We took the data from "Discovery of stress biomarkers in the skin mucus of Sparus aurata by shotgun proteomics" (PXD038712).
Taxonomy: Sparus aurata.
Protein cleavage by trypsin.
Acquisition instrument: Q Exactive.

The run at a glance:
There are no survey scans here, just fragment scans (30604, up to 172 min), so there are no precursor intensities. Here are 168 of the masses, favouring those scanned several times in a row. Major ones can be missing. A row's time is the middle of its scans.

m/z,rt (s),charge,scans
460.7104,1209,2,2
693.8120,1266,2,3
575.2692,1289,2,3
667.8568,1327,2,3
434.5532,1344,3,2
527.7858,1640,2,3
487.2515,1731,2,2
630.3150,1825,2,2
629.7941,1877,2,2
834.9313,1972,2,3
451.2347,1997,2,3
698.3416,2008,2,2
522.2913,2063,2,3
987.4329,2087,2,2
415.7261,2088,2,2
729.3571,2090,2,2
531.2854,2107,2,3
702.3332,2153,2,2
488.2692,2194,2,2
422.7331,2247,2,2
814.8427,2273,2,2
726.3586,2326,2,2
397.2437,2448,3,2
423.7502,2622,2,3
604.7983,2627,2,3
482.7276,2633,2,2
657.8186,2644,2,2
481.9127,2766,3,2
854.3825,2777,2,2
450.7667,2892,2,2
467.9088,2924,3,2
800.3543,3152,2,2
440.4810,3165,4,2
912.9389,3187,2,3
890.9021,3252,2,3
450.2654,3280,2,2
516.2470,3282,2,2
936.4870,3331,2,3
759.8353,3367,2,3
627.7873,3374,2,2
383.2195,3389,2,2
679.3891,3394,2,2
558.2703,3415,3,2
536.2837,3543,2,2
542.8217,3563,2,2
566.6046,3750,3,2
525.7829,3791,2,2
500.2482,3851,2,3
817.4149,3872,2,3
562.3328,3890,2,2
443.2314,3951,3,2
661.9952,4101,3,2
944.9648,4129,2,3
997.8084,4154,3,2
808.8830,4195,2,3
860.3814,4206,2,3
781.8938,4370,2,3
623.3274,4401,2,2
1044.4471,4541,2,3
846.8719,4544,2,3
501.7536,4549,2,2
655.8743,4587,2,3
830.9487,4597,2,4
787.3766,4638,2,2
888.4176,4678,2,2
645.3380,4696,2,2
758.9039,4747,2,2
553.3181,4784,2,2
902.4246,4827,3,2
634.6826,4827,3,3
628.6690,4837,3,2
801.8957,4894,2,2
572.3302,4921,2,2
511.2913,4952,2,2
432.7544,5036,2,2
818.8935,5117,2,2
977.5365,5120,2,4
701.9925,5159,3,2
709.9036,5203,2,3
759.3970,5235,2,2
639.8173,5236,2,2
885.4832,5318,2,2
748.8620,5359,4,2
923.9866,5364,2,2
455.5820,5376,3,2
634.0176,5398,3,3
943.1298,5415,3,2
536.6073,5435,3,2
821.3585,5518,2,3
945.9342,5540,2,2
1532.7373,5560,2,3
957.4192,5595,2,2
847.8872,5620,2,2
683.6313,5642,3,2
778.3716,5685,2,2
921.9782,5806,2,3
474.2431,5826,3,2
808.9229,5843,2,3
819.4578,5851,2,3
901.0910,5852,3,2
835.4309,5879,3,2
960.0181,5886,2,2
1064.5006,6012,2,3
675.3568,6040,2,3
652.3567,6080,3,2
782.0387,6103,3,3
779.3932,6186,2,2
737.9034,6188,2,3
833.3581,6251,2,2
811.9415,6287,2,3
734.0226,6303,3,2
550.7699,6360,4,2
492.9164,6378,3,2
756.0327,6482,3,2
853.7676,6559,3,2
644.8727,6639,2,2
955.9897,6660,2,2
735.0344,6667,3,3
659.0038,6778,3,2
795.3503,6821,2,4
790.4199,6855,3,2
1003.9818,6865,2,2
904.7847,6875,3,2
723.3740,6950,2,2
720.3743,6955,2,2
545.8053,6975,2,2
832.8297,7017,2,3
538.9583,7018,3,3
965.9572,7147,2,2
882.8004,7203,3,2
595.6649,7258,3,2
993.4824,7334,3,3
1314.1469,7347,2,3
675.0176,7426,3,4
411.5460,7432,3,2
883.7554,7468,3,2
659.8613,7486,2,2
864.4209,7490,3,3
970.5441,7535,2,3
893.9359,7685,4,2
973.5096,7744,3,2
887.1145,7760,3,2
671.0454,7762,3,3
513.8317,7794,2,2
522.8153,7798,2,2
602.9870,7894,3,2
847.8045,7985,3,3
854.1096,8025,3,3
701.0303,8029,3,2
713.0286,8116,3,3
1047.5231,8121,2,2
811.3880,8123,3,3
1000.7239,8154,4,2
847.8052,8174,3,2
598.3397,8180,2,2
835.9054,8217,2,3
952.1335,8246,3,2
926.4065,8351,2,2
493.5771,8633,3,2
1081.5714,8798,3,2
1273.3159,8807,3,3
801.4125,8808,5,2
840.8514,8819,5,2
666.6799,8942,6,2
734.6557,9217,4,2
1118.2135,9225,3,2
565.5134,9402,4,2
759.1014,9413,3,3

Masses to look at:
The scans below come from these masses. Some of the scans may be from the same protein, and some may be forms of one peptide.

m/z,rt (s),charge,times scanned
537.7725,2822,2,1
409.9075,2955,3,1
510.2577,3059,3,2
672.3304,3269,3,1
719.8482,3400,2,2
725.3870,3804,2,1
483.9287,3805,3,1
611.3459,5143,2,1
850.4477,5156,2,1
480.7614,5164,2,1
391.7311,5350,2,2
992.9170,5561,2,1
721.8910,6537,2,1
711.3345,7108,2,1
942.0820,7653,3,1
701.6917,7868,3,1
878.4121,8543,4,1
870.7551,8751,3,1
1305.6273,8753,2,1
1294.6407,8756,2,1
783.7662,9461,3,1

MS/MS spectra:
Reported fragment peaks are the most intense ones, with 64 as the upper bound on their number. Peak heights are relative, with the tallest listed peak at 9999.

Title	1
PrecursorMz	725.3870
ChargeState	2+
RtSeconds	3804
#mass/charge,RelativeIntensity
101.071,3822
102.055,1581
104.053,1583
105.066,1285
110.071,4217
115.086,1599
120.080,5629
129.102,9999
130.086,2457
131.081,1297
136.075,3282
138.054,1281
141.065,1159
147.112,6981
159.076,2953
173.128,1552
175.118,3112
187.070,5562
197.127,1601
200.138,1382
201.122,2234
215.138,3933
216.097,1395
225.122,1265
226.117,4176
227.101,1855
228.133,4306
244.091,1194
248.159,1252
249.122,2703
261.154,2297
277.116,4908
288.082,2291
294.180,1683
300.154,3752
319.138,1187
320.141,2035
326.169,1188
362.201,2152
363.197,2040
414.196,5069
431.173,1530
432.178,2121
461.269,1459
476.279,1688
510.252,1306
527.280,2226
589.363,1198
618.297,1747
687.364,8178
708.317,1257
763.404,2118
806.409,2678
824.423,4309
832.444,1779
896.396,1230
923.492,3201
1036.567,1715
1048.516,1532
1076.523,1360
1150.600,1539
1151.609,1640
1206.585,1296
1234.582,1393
Candidate: DALNLVHPEVTNK 0.99
Source protein: Arsenite methyltransferase (zgc:153372, A0A671XKW9)
Peak labels: 102.055: immonium E, 110.071: immonium H, 129.102: y1-H2O, 130.086: y1-NH3, 147.112: y1, 159.076: a2, 187.070: b2, 261.154: y2, 300.154: b3, 326.169: int PEV, 362.201: y3, 414.196: b4, 461.269: y4, 510.252: b5-NH3, 527.280: b5, 687.364: y6, 763.404: b7, 806.409: y7-H2O, 824.423: y7, 923.492: y8, 1036.567: y9

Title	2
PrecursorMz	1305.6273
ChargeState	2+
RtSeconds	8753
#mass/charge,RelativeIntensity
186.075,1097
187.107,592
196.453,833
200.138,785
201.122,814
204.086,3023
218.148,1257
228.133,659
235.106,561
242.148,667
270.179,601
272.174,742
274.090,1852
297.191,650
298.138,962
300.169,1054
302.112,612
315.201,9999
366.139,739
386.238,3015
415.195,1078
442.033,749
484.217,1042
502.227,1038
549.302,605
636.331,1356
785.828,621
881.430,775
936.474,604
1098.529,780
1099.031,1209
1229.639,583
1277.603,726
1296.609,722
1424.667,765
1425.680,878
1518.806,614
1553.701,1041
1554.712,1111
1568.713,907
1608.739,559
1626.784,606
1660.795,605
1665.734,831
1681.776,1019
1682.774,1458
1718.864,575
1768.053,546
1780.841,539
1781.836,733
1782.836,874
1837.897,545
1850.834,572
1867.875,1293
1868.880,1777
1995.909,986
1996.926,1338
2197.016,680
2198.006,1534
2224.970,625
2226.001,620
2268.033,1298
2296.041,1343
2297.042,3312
Candidate: unknown

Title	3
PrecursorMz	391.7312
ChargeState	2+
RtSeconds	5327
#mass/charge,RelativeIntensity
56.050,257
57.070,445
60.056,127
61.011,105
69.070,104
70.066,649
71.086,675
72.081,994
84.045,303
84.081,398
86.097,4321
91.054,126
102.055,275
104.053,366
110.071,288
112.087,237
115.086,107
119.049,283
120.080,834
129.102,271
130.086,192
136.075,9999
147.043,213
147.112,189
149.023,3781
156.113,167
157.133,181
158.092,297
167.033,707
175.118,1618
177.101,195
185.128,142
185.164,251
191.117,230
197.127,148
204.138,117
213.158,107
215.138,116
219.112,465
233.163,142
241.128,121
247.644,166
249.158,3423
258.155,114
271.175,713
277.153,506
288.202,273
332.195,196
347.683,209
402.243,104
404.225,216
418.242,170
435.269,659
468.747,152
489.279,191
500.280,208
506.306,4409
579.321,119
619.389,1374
Candidate: no peptide assigned

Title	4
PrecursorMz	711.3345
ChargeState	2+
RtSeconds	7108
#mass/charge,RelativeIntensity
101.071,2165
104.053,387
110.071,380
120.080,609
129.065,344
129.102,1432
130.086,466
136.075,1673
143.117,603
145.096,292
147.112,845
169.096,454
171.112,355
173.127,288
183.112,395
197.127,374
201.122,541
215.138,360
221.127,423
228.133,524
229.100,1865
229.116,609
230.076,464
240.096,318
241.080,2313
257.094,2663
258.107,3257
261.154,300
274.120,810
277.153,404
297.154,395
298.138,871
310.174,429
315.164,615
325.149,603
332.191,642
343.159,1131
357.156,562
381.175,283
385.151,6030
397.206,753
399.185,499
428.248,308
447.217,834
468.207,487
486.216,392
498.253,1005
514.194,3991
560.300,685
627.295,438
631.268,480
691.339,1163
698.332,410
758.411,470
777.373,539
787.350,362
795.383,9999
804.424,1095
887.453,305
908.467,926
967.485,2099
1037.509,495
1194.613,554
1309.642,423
Candidate: C[+39.9949]LQEIPAETSYK 0.75; else something unlisted 0.25
Source protein: Serotransferrin (Tf, F2YLA1), if the peptide is right
Peak labels: 101.071: immonium Q, 129.102: y1-H2O, 130.086: y1-NH3, 136.075: immonium Y, 147.112: y1, 169.096: int PA, 229.100: a2, 240.096: int QE-H2O, 257.094: b2, 258.107: int QE, 298.138: int PAE, 310.174: y2, 357.156: a3, 385.151: b3, 397.206: y3, 399.185: int PAET, 486.216: int PAETS, 498.253: y4, 514.194: b4, 627.295: y5, 698.332: y6, 777.373: y7-H2O, 795.383: y7, 908.467: y8, 1037.509: y9

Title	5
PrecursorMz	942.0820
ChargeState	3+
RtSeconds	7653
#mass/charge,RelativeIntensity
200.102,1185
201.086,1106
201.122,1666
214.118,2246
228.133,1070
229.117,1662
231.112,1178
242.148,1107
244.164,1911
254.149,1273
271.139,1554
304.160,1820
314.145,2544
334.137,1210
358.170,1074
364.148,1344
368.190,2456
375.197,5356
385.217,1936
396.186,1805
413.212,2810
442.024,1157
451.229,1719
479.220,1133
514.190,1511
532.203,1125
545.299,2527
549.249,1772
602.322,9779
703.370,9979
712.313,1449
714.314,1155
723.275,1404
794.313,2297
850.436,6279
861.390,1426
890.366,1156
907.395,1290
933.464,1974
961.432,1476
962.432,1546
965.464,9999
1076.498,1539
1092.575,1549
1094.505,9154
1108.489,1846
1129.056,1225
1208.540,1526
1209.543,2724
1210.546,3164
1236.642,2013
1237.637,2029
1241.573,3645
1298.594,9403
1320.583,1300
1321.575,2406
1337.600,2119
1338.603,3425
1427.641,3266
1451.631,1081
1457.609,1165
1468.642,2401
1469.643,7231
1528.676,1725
Candidate: VNGC[+57.0215]YEALSGGSTTEGFEDFTGGIAER 0.99
Source protein: Calpain-2 catalytic subunit (LOC115597147, A0A671YMV5)
Peak labels: 201.086: int EA, 201.122: int LS, 214.118: b2, 228.133: int GGI, 242.148: int GIA, 271.139: b3, 304.160: y2, 334.137: int EGF, 358.170: y3-NH3, 364.148: int YEA, 375.197: y3, 545.299: y5, 602.322: y6, 703.370: y7, 723.275: b6, 794.313: b7, 850.436: y8, 890.366: b8-NH3, 907.395: b8, 965.464: y9, 1076.498: y10-H2O, 1094.505: y10, 1241.573: y11, 1298.594: y12, 1427.641: y13, 1528.676: y14

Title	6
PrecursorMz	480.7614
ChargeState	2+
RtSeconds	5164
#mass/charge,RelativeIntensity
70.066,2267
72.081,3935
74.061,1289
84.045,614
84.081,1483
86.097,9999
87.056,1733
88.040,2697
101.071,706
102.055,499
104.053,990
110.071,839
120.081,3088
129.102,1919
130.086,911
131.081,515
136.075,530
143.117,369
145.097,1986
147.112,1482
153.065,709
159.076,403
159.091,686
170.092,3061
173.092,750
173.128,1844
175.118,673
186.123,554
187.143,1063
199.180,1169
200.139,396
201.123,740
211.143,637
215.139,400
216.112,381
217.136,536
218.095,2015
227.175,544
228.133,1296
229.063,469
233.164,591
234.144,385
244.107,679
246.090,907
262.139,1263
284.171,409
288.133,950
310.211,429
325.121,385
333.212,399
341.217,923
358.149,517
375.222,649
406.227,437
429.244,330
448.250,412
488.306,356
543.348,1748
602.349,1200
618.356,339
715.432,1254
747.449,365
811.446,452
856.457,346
Candidate: NMINLLDK 0.99
Source protein: Calpain-2 catalytic subunit (LOC115597147, A0A671YMV5)
Peak labels: 84.081: immonium K-NH3, 86.097: immonium L/I, 87.056: a1, 88.040: immonium D, 104.053: immonium M, 129.102: y1-H2O, 130.086: y1-NH3, 147.112: y1, 218.095: a2, 229.063: b2-NH3, 246.090: b2, 262.139: y2, 341.217: int INL, 375.222: y3, 488.306: y4, 602.349: y5, 715.432: y6

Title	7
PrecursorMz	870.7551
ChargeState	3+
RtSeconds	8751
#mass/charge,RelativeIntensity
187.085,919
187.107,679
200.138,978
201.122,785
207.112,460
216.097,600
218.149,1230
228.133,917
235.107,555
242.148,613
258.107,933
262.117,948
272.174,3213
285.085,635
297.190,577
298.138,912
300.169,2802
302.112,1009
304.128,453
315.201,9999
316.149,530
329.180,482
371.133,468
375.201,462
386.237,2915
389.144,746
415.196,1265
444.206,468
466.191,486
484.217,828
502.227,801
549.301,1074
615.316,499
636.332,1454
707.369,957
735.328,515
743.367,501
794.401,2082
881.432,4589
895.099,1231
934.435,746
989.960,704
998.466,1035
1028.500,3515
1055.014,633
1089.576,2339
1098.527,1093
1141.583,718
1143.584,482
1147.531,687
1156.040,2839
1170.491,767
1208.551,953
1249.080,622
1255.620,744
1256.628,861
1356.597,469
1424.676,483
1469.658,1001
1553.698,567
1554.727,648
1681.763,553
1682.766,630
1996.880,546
Candidate: IWDSLQSVQEFNLFSSASYAPAK with a sodium ion in place of a proton (+21.982 Da); the site is not settled 0.90
Source protein: Serotransferrin (Tf, F2YLA1)
Peak labels: 187.107: int SV, 200.138: y2-H2O, 201.122: y2-NH3, 207.112: int FS-CO, 216.097: int QS, 218.149: y2, 228.133: int VQ, 235.107: int FS, 242.148: int LQ, 262.117: int FN, 272.174: a2, 297.190: y3-H2O, 298.138: int DSL-H2O, 300.169: b2, 302.112: int WD, 315.201: y3, 316.149: int DSL, 329.180: int SLQ, 371.133: int WDS-H2O, 375.201: int FNL, 386.237: y4, 389.144: int WDS, 415.196: b3, 444.206: int DSLQ, 466.191: int SVQE[+21.9819], 484.217: b4-H2O, 502.227: b4, 549.301: y5, 615.316: b5, 636.332: y6, 707.369: y7, 743.367: b6, 794.401: y8, 881.432: y9, 934.435: y17++, 989.960: y18-NH3++, 998.466: y18++, 1028.500: y10, 1055.014: y19++, 1098.527: y20++, 1141.583: y11, 1147.531: y21-NH3++, 1156.040: y21++, 1208.551: b10, 1249.080: y22++, 1255.620: y12, 1256.628: y12 iso1, 1469.658: b12, 1681.763: y15, 1682.766: y15 iso1

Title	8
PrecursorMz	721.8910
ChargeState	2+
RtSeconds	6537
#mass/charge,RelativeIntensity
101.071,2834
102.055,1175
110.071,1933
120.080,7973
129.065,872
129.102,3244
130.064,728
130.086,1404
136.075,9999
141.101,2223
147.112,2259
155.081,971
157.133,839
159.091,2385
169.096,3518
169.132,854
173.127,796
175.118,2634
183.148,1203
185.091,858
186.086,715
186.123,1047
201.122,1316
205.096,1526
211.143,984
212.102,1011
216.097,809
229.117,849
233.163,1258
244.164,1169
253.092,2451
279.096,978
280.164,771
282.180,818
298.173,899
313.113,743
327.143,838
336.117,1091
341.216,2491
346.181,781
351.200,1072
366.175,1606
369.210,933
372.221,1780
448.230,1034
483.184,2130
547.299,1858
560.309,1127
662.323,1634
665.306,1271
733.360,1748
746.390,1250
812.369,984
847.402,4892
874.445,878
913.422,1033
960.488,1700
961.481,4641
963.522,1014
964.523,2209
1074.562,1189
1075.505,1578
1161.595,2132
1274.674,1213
Candidate: APLSISQWTIGNR 0.99
Source protein: Interferon-induced GTP-binding protein Mx (MX1, A0A671ULV6)
Peak labels: 101.071: immonium Q, 141.101: a2, 159.091: immonium W, 169.096: b2, 175.118: y1, 280.164: int PLS-H2O, 282.180: b3, 298.173: int PLS, 341.216: a4, 346.181: y3, 351.200: b4-H2O, 369.210: b4, 560.309: y5, 746.390: y6, 874.445: y7, 961.481: y8, 1074.562: y9, 1161.595: y10, 1274.674: y11
Another precursor seems to contribute: FGYDINADVLC[+57.0215]R, 2+, precursor 721.84. Ions: 205.096: b2, 448.230: y3, 483.184: b4, 547.299: y4, 662.323: y5, 733.360: y6, 847.402: y7, 960.488: y8

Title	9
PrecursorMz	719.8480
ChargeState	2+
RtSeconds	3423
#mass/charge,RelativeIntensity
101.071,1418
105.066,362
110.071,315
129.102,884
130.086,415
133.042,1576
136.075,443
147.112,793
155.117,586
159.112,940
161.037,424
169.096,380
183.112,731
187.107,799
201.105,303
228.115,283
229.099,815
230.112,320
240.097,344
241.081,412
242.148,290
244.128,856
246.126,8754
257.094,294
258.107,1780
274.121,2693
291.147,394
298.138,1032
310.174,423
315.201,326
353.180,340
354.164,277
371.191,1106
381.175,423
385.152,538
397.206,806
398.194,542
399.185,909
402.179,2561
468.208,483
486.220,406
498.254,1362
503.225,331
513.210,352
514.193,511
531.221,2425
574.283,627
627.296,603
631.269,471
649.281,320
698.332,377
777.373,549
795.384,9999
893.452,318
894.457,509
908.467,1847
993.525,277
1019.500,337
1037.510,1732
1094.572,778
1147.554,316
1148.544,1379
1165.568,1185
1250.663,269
Candidate: C[+57.0215]LQEIPAETSYK 0.99
Source protein: Serotransferrin (Tf, F2YLA1)
Peak labels: 101.071: immonium Q, 129.102: y1-H2O, 130.086: y1-NH3, 133.042: a1, 136.075: immonium Y, 147.112: y1, 169.096: int PA, 230.112: int QE-CO, 240.097: int QE-H2O, 242.148: int LQ, 246.126: a2, 258.107: int QE, 274.121: b2, 298.138: int PAE, 310.174: y2, 353.180: int LQE-H2O, 371.191: int LQE, 385.152: b3-NH3, 397.206: y3, 398.194: y7++, 399.185: int PAET, 402.179: b3, 486.220: int PAETS, 498.254: y4, 503.225: a4, 513.210: b4-H2O, 514.193: b4-NH3, 531.221: b4, 574.283: y10-H2O++, 627.296: y5, 649.281: int PAETSY, 698.332: y6, 777.373: y7-H2O, 795.384: y7, 908.467: y8, 1019.500: y9-H2O, 1037.510: y9, 1147.554: y10-H2O, 1148.544: y10-NH3, 1165.568: y10

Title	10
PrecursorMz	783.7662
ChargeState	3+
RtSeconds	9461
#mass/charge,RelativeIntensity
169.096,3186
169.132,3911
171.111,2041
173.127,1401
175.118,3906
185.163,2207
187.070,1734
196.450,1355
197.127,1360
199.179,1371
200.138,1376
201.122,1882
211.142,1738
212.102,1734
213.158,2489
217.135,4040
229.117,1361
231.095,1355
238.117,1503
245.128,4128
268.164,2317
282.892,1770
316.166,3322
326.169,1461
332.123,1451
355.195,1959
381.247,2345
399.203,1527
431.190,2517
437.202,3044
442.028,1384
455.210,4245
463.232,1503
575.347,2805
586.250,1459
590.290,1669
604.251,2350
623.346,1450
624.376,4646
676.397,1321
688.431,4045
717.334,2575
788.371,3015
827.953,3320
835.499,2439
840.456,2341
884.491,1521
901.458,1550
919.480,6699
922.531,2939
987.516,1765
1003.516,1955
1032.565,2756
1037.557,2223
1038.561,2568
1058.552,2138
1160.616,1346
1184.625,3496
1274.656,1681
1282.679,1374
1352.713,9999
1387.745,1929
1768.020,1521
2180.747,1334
Candidate: LMALTPASVLPAFDSFLTSLVR 0.99
Source protein: Focadhesin (FOCAD, A0A671UN57)
Peak labels: 175.118: y1, 217.135: a2, 245.128: b2, 316.166: b3, 355.195: int PASV, 381.247: int VLPA, 431.190: int PAFD, 575.347: y5, 688.431: y6, 835.499: y7, 884.491: b9, 922.531: y8, 1037.557: y9, 1038.561: y9 iso1, 1184.625: y10, 1352.713: y12

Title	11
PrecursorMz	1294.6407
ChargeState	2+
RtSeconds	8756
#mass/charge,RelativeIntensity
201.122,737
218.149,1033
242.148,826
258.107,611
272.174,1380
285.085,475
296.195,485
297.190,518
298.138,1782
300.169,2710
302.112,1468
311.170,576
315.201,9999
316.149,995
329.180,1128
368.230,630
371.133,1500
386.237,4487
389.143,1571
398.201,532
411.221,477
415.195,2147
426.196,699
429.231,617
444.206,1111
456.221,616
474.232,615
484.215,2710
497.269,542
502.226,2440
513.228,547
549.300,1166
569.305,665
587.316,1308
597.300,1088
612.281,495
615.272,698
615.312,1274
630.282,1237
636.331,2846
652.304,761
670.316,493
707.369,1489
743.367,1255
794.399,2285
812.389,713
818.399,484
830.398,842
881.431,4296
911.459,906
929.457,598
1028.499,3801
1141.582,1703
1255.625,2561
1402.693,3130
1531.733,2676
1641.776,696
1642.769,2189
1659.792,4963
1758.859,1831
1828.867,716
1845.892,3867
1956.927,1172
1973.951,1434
Relative to scan 7, this peptide measures about 21.98 Da lighter. The peaks in common include that scan's y5, y6, y7, y8, y9, y10, y11 and y12. Moved by the same mass: that scan's y15 to 1659.792.
Candidate: IWDSLQSVQEFNLFSSASYAPAK 0.99
Source protein: Serotransferrin (Tf, F2YLA1)
Peak labels: 201.122: y2-NH3, 218.149: y2, 242.148: int LQ, 258.107: int QE, 272.174: a2, 297.190: y3-H2O, 298.138: int DSL-H2O, 300.169: b2, 302.112: int WD, 311.170: int SLQ-H2O, 315.201: y3, 316.149: int DSL, 329.180: int SLQ, 368.230: y4-H2O, 371.133: int WDS-H2O, 386.237: y4, 389.143: int WDS, 415.195: b3, 444.206: int DSLQ, 474.232: a4, 484.215: b4-H2O, 502.226: b4, 549.300: y5, 587.316: a5, 597.300: b5-H2O, 615.312: b5, 636.331: y6, 707.369: y7, 743.367: b6, 794.399: y8, 812.389: b7-H2O, 830.398: b7, 881.431: y9, 911.459: b8-H2O, 1028.499: y10, 1141.582: y11, 1255.625: y12, 1402.693: y13, 1531.733: y14, 1641.776: y15-H2O, 1642.769: y15-NH3, 1659.792: y15, 1758.859: y16, 1828.867: y17-NH3, 1845.892: y17, 1956.927: y18-NH3, 1973.951: y18

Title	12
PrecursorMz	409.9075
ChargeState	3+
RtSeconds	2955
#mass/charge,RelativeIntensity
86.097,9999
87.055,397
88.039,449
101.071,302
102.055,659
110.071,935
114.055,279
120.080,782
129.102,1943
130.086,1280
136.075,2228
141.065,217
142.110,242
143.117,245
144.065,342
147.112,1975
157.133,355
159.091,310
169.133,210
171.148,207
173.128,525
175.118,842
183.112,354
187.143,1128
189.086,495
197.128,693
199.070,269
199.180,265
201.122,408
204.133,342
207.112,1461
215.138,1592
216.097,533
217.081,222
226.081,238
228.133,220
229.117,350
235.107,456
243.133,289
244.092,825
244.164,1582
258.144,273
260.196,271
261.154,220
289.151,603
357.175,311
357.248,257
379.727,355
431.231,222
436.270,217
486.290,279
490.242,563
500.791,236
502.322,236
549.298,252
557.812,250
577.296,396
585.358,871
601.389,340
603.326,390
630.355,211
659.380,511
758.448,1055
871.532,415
Candidate: INEIVNRLEK 0.99
Source protein: Coiled-coil domain-containing protein 25 (CCDC25, A0A671VV61)
Peak labels: 86.097: immonium L/I, 87.055: immonium N, 102.055: immonium E, 129.102: y1-H2O, 130.086: y1-NH3, 147.112: y1, 228.133: b2, 258.144: y2-H2O, 357.175: b3, 379.727: y6++, 436.270: y7++, 500.791: y8++, 549.298: y9-NH3++, 557.812: y9++, 659.380: y5, 758.448: y6, 871.532: y7

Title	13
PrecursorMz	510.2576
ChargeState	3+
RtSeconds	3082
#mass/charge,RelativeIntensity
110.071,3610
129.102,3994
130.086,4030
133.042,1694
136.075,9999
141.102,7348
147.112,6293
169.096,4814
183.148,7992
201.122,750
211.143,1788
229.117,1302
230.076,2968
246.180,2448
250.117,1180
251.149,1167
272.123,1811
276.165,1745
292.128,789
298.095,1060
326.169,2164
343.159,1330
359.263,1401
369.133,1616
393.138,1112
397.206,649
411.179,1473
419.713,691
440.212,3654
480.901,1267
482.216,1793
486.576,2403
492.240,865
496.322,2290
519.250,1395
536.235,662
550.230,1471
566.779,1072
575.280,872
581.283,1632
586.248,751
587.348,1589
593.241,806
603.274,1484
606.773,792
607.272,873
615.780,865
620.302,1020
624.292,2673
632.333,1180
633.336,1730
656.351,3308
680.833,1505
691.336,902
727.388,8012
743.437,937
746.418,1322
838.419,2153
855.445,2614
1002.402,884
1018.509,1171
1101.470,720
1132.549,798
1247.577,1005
Candidate: APIDNYQAC[+57.0215]HLVK 0.99
Source protein: Serotransferrin (Tf, F2YLA1)
Peak labels: 110.071: immonium H, 129.102: y1-H2O, 130.086: y1-NH3, 133.042: immonium C(cam), 136.075: immonium Y, 141.102: a2, 147.112: y1, 169.096: b2, 183.148: int PI-CO, 201.122: int ID-CO, 211.143: int PI, 229.117: int ID, 230.076: int DN, 246.180: y2, 251.149: int HL, 292.128: int YQ, 298.095: int C[+57.0215]H, 326.169: int PID, 343.159: int IDN, 359.263: y3, 369.133: int AC[+57.0215]H, 393.138: int DNY, 397.206: b4, 411.179: int C[+57.0215]HL, 419.713: y7-NH3++, 440.212: int PIDN, 482.216: int AC[+57.0215]HL, 486.576: y12+++, 496.322: y4, 566.779: y9++, 603.274: int PIDNY, 615.780: y10-NH3++, 624.292: y10++, 656.351: y5, 680.833: y11++, 727.388: y6, 838.419: y7-NH3, 855.445: y7, 1018.509: y8, 1132.549: y9, 1247.577: y10

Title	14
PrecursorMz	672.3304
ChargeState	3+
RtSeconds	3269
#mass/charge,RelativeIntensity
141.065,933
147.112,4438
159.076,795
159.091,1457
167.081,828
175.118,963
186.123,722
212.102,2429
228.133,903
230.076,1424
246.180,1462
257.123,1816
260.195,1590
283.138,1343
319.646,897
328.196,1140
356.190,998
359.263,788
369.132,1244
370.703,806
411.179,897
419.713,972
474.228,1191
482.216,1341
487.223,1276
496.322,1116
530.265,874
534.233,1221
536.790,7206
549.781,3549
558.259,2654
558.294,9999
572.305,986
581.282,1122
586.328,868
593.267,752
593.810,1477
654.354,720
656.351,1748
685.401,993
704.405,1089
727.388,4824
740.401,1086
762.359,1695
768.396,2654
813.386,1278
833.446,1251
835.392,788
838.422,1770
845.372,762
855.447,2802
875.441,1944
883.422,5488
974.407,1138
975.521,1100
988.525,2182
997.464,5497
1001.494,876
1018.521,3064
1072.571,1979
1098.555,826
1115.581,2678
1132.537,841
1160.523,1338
Compared with scan 13, this peptide measures about 486.22 Da heavier. Shared peaks include scan 13's y1, y2, y3, y4, y5, y6 and y7. Shifted by that mass: scan 13's b4 to 883.422 (b8 here).
Candidate: DNTRAPIDNYQAC[+57.0215]HLVK 0.99
Source protein: Serotransferrin (Tf, F2YLA1)
Peak labels: 147.112: y1, 230.076: b2, 246.180: y2, 319.646: b6-NH3++, 359.263: y3, 369.132: int AC[+57.0215]H, 411.179: int C[+57.0215]HL, 419.713: y7-NH3++, 482.216: int AC[+57.0215]HL, 487.223: b4, 496.322: y4, 530.265: a5, 558.259: b5, 656.351: y5, 727.388: y6, 740.401: a7, 768.396: b7, 838.422: y7-NH3, 855.447: y7, 883.422: b8, 997.464: b9, 1132.537: a10, 1160.523: b10

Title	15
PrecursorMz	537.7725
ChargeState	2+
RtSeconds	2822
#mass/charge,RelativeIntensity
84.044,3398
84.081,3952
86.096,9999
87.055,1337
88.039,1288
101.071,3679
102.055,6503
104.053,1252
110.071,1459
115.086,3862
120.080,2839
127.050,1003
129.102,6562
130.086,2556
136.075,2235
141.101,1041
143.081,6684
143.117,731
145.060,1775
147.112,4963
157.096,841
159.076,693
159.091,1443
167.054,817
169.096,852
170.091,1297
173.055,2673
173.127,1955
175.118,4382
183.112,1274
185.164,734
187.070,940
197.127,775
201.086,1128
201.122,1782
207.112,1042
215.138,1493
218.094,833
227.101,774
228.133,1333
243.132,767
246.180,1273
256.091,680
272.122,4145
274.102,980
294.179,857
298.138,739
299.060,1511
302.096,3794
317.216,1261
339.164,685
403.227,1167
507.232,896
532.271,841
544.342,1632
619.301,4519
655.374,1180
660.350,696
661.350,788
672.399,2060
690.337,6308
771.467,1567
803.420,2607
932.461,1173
Candidate: none found

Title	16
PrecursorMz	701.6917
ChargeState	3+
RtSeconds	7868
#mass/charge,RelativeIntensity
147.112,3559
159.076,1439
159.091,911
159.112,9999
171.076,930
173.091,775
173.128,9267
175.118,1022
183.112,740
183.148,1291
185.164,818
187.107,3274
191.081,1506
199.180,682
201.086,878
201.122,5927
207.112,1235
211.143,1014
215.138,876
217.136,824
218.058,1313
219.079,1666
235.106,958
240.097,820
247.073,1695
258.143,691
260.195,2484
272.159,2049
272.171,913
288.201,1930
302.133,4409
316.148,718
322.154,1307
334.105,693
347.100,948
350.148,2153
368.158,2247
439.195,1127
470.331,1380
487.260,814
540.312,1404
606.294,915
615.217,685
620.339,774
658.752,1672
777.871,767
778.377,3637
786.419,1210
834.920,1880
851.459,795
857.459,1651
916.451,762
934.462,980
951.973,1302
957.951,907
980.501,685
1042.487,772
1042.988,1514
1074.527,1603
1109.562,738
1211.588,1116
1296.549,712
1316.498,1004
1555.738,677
Candidate: SLAYLTAATHGLDEEAEALK 0.90
Source protein: Coatomer subunit alpha (COPA, A0A671W9R9)
Peak labels: 147.112: y1, 173.128: a2, 183.112: b2-H2O, 201.122: b2, 260.195: y2, 272.159: b3, 606.294: y11++, 777.871: b15-H2O++, 778.377: y15++, 834.920: y16++, 916.451: y17++, 951.973: y18++, 1074.527: y10, 1211.588: y11, 1555.738: y15
Another precursor seems to contribute: SVDMLSDMLQEHDEPILK, 3+, precursor 700.67. Ions: 187.107: b2, 302.133: b3, 470.331: y4, 851.459: y7, 980.501: y8

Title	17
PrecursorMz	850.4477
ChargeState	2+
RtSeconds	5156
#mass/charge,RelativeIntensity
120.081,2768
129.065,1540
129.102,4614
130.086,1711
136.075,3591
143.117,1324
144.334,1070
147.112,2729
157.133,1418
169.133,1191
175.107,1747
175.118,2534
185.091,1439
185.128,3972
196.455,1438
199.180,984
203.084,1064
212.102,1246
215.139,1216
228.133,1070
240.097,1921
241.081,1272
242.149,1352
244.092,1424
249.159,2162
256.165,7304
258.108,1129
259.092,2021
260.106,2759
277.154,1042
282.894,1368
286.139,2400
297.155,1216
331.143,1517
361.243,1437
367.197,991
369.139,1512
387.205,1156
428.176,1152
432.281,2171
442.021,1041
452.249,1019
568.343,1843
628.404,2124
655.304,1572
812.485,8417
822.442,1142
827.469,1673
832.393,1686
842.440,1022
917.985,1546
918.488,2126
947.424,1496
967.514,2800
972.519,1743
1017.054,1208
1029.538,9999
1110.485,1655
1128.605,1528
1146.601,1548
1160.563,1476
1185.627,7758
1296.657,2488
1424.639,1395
Candidate: LAAMQGVGC[+57.0215]PSPVATLK 0.99
Source protein: Rho GTPase activating protein 45 (ARHGAP45, A0A671U2R3)
Peak labels: 129.102: y1-H2O, 130.086: y1-NH3, 147.112: y1, 157.133: a2, 185.091: int PS, 185.128: b2, 203.084: int AM, 215.139: int TL, 256.165: b3, 260.106: int MQ, 331.143: int AMQ, 361.243: y3, 387.205: b4, 432.281: y4, 452.249: int PSPVA, 628.404: y6, 812.485: y8, 972.519: y9, 1029.538: y10, 1128.605: y11, 1185.627: y12, 1296.657: y13-NH3

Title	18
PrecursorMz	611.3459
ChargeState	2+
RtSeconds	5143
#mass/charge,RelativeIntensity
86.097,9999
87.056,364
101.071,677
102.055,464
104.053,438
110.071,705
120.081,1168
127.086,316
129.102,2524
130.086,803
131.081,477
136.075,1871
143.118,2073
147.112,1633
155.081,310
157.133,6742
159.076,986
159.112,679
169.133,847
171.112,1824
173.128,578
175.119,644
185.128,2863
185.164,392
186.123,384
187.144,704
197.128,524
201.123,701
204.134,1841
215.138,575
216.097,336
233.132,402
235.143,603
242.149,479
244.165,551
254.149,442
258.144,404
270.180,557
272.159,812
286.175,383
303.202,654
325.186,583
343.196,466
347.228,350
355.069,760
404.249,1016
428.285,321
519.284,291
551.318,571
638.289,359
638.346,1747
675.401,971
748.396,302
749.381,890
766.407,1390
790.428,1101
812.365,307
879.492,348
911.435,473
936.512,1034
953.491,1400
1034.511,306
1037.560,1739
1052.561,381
Candidate: AITGLQSFTVGK 0.99
Source protein: Glutaryl-CoA dehydrogenase, mitochondrial (GCDH, A0A671XQ71)
Peak labels: 86.097: immonium L/I, 101.071: immonium Q, 120.081: immonium F, 129.102: y1-H2O, 130.086: y1-NH3, 131.081: int TG-CO, 143.118: int GL-CO, 147.112: y1, 157.133: a2, 159.076: int TG, 171.112: int GL, 173.128: int TV-CO, 185.128: b2, 186.123: y2-H2O, 187.144: int IT-CO, 197.128: int IT-H2O, 201.123: int TV, 204.134: y2, 215.138: int IT, 216.097: int QS, 242.149: int LQ, 254.149: int ITG-H2O, 258.144: int TVG, 272.159: int ITG, 286.175: b3, 303.202: y3, 325.186: b4-H2O, 343.196: b4, 404.249: y4, 519.284: y10++, 551.318: y5, 638.346: y6, 748.396: y7-H2O, 749.381: y7-NH3, 766.407: y7, 879.492: y8, 936.512: y9, 1037.560: y10

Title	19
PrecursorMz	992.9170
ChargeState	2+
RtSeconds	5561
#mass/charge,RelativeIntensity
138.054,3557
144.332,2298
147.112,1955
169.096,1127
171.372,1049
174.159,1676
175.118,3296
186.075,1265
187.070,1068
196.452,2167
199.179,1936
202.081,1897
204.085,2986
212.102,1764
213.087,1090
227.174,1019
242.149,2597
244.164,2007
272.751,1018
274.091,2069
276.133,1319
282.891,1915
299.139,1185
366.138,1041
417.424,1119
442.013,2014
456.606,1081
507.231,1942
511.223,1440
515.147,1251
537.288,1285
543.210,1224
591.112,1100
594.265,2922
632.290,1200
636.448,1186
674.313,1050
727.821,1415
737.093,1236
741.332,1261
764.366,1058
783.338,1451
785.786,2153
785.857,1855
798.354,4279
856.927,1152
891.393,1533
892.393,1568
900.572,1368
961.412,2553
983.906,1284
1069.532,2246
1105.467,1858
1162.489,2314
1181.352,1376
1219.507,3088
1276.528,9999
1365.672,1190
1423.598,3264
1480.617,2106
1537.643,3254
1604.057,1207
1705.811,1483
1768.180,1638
Candidate: no peptide assigned

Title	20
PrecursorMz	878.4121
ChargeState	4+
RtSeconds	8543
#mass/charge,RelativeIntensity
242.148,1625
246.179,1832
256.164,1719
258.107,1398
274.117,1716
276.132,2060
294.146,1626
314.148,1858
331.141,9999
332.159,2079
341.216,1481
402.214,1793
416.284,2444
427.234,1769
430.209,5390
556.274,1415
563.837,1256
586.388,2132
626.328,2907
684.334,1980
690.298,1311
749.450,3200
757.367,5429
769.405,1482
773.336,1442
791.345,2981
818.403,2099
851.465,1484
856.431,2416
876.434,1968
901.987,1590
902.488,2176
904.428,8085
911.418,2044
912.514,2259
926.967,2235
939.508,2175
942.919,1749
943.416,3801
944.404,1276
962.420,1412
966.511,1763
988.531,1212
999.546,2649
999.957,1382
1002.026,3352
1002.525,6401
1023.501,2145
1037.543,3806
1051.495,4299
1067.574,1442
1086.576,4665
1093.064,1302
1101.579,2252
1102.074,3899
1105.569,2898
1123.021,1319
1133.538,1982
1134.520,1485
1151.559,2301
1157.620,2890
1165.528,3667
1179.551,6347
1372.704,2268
Candidate: C[+57.0215]GLVPVMVEQYDEAQC[+57.0215]GTTGGTASSYYAVAVVK 0.90
Source protein: Serotransferrin (Tf, F2YLA1)
Peak labels: 242.148: int AVA, 246.179: y2, 331.141: b3, 341.216: int AVAV, 402.214: a4, 416.284: y4, 427.234: int VPVM, 430.209: b4, 556.274: int PVMVE, 586.388: y6, 626.328: b6, 684.334: int PVMVEQ, 749.450: y7, 757.367: b7, 856.431: b8, 912.514: y8, 999.546: y9, 1051.495: y21-H2O++, 1086.576: y10, 1157.620: y11, 1372.704: y14

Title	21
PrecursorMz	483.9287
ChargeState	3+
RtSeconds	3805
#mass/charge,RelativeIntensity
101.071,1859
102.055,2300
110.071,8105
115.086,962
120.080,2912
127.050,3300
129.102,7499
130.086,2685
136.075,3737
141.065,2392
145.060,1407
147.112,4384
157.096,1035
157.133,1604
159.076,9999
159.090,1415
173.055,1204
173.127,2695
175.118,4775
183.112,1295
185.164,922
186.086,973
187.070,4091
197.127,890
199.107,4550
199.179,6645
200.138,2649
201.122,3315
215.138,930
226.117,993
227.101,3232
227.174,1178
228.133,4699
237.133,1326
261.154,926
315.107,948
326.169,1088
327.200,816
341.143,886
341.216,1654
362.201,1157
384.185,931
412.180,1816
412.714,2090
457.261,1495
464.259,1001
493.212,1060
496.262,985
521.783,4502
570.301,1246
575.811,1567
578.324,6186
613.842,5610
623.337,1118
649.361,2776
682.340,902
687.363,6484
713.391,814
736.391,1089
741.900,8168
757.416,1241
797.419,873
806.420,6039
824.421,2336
The same neutral mass as scan 1, in a different charge state and at about the same time. The peaks in common include that scan's b2, y1, y2, y3, y6 and y7.
Candidate: DALNLVHPEVTNK 0.99
Source protein: Arsenite methyltransferase (zgc:153372, A0A671XKW9)
Peak labels: 102.055: immonium E, 110.071: immonium H, 129.102: y1-H2O, 130.086: y1-NH3, 147.112: y1, 159.076: a2, 187.070: b2, 261.154: y2, 326.169: int PEV, 327.200: int NLV, 341.216: int LNL, 362.201: y3, 412.714: y7++, 464.259: int NLVH, 575.811: y10++, 687.363: y6, 824.421: y7

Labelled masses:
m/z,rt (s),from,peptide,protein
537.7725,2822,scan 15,unlabelled,-
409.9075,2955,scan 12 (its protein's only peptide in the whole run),INEIVNRLEK,CCDC25 (rests on one peptide)
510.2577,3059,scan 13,APIDNYQAC[+57.0215]HLVK,Serotransferrin (F2YLA1)
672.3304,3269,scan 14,DNTRAPIDNYQAC[+57.0215]HLVK,Serotransferrin (F2YLA1)
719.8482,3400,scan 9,C[+57.0215]LQEIPAETSYK,Serotransferrin (F2YLA1)
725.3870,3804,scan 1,DALNLVHPEVTNK,Arsenite methyltransferase (A0A671XKW9)
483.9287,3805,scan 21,DALNLVHPEVTNK,Arsenite methyltransferase (A0A671XKW9)
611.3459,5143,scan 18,AITGLQSFTVGK,GCDH
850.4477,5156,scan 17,LAAMQGVGC[+57.0215]PSPVATLK,ARHGAP45
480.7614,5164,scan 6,NMINLLDK,Calpain-2 catalytic subunit (A0A671YMV5)
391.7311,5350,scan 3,unlabelled,-
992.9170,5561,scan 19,unlabelled,-
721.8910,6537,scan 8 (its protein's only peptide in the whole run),APLSISQWTIGNR,MX1 (rests on one peptide)
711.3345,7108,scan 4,C[+39.9949]LQEIPAETSYK (uncertain),"Serotransferrin (F2YLA1), if the peptide is right"
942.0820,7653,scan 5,VNGC[+57.0215]YEALSGGSTTEGFEDFTGGIAER,Calpain-2 catalytic subunit (A0A671YMV5)
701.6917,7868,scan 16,SLAYLTAATHGLDEEAEALK,COPA
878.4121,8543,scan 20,C[+57.0215]GLVPVMVEQYDEAQC[+57.0215]GTTGGTASSYYAVAVVK,Serotransferrin (F2YLA1)
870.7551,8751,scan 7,"IWDSLQSVQEFNLFSSASYAPAK, carrying a sodium ion in place of a proton (+21.982 Da) at an undetermined site",Serotransferrin (F2YLA1)
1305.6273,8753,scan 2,unlabelled,-
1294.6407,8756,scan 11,IWDSLQSVQEFNLFSSASYAPAK,Serotransferrin (F2YLA1)
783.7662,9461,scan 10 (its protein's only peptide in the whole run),LMALTPASVLPAFDSFLTSLVR,FOCAD (rests on one peptide)

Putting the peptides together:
- Scans 5 and 6: 2 peptides of Calpain-2 catalytic subunit (LOC115597147, A0A671YMV5). These scans cover residues 188-214 and 579-586 of its 700 residues.
- Scans 7, 9, 11, 13, 14 and 20: 5 peptides of Serotransferrin (Tf, F2YLA1). These scans cover residues 236-252, 270-292, 404-436 and 643-654 of its 691 residues. Scan 4 may belong here too.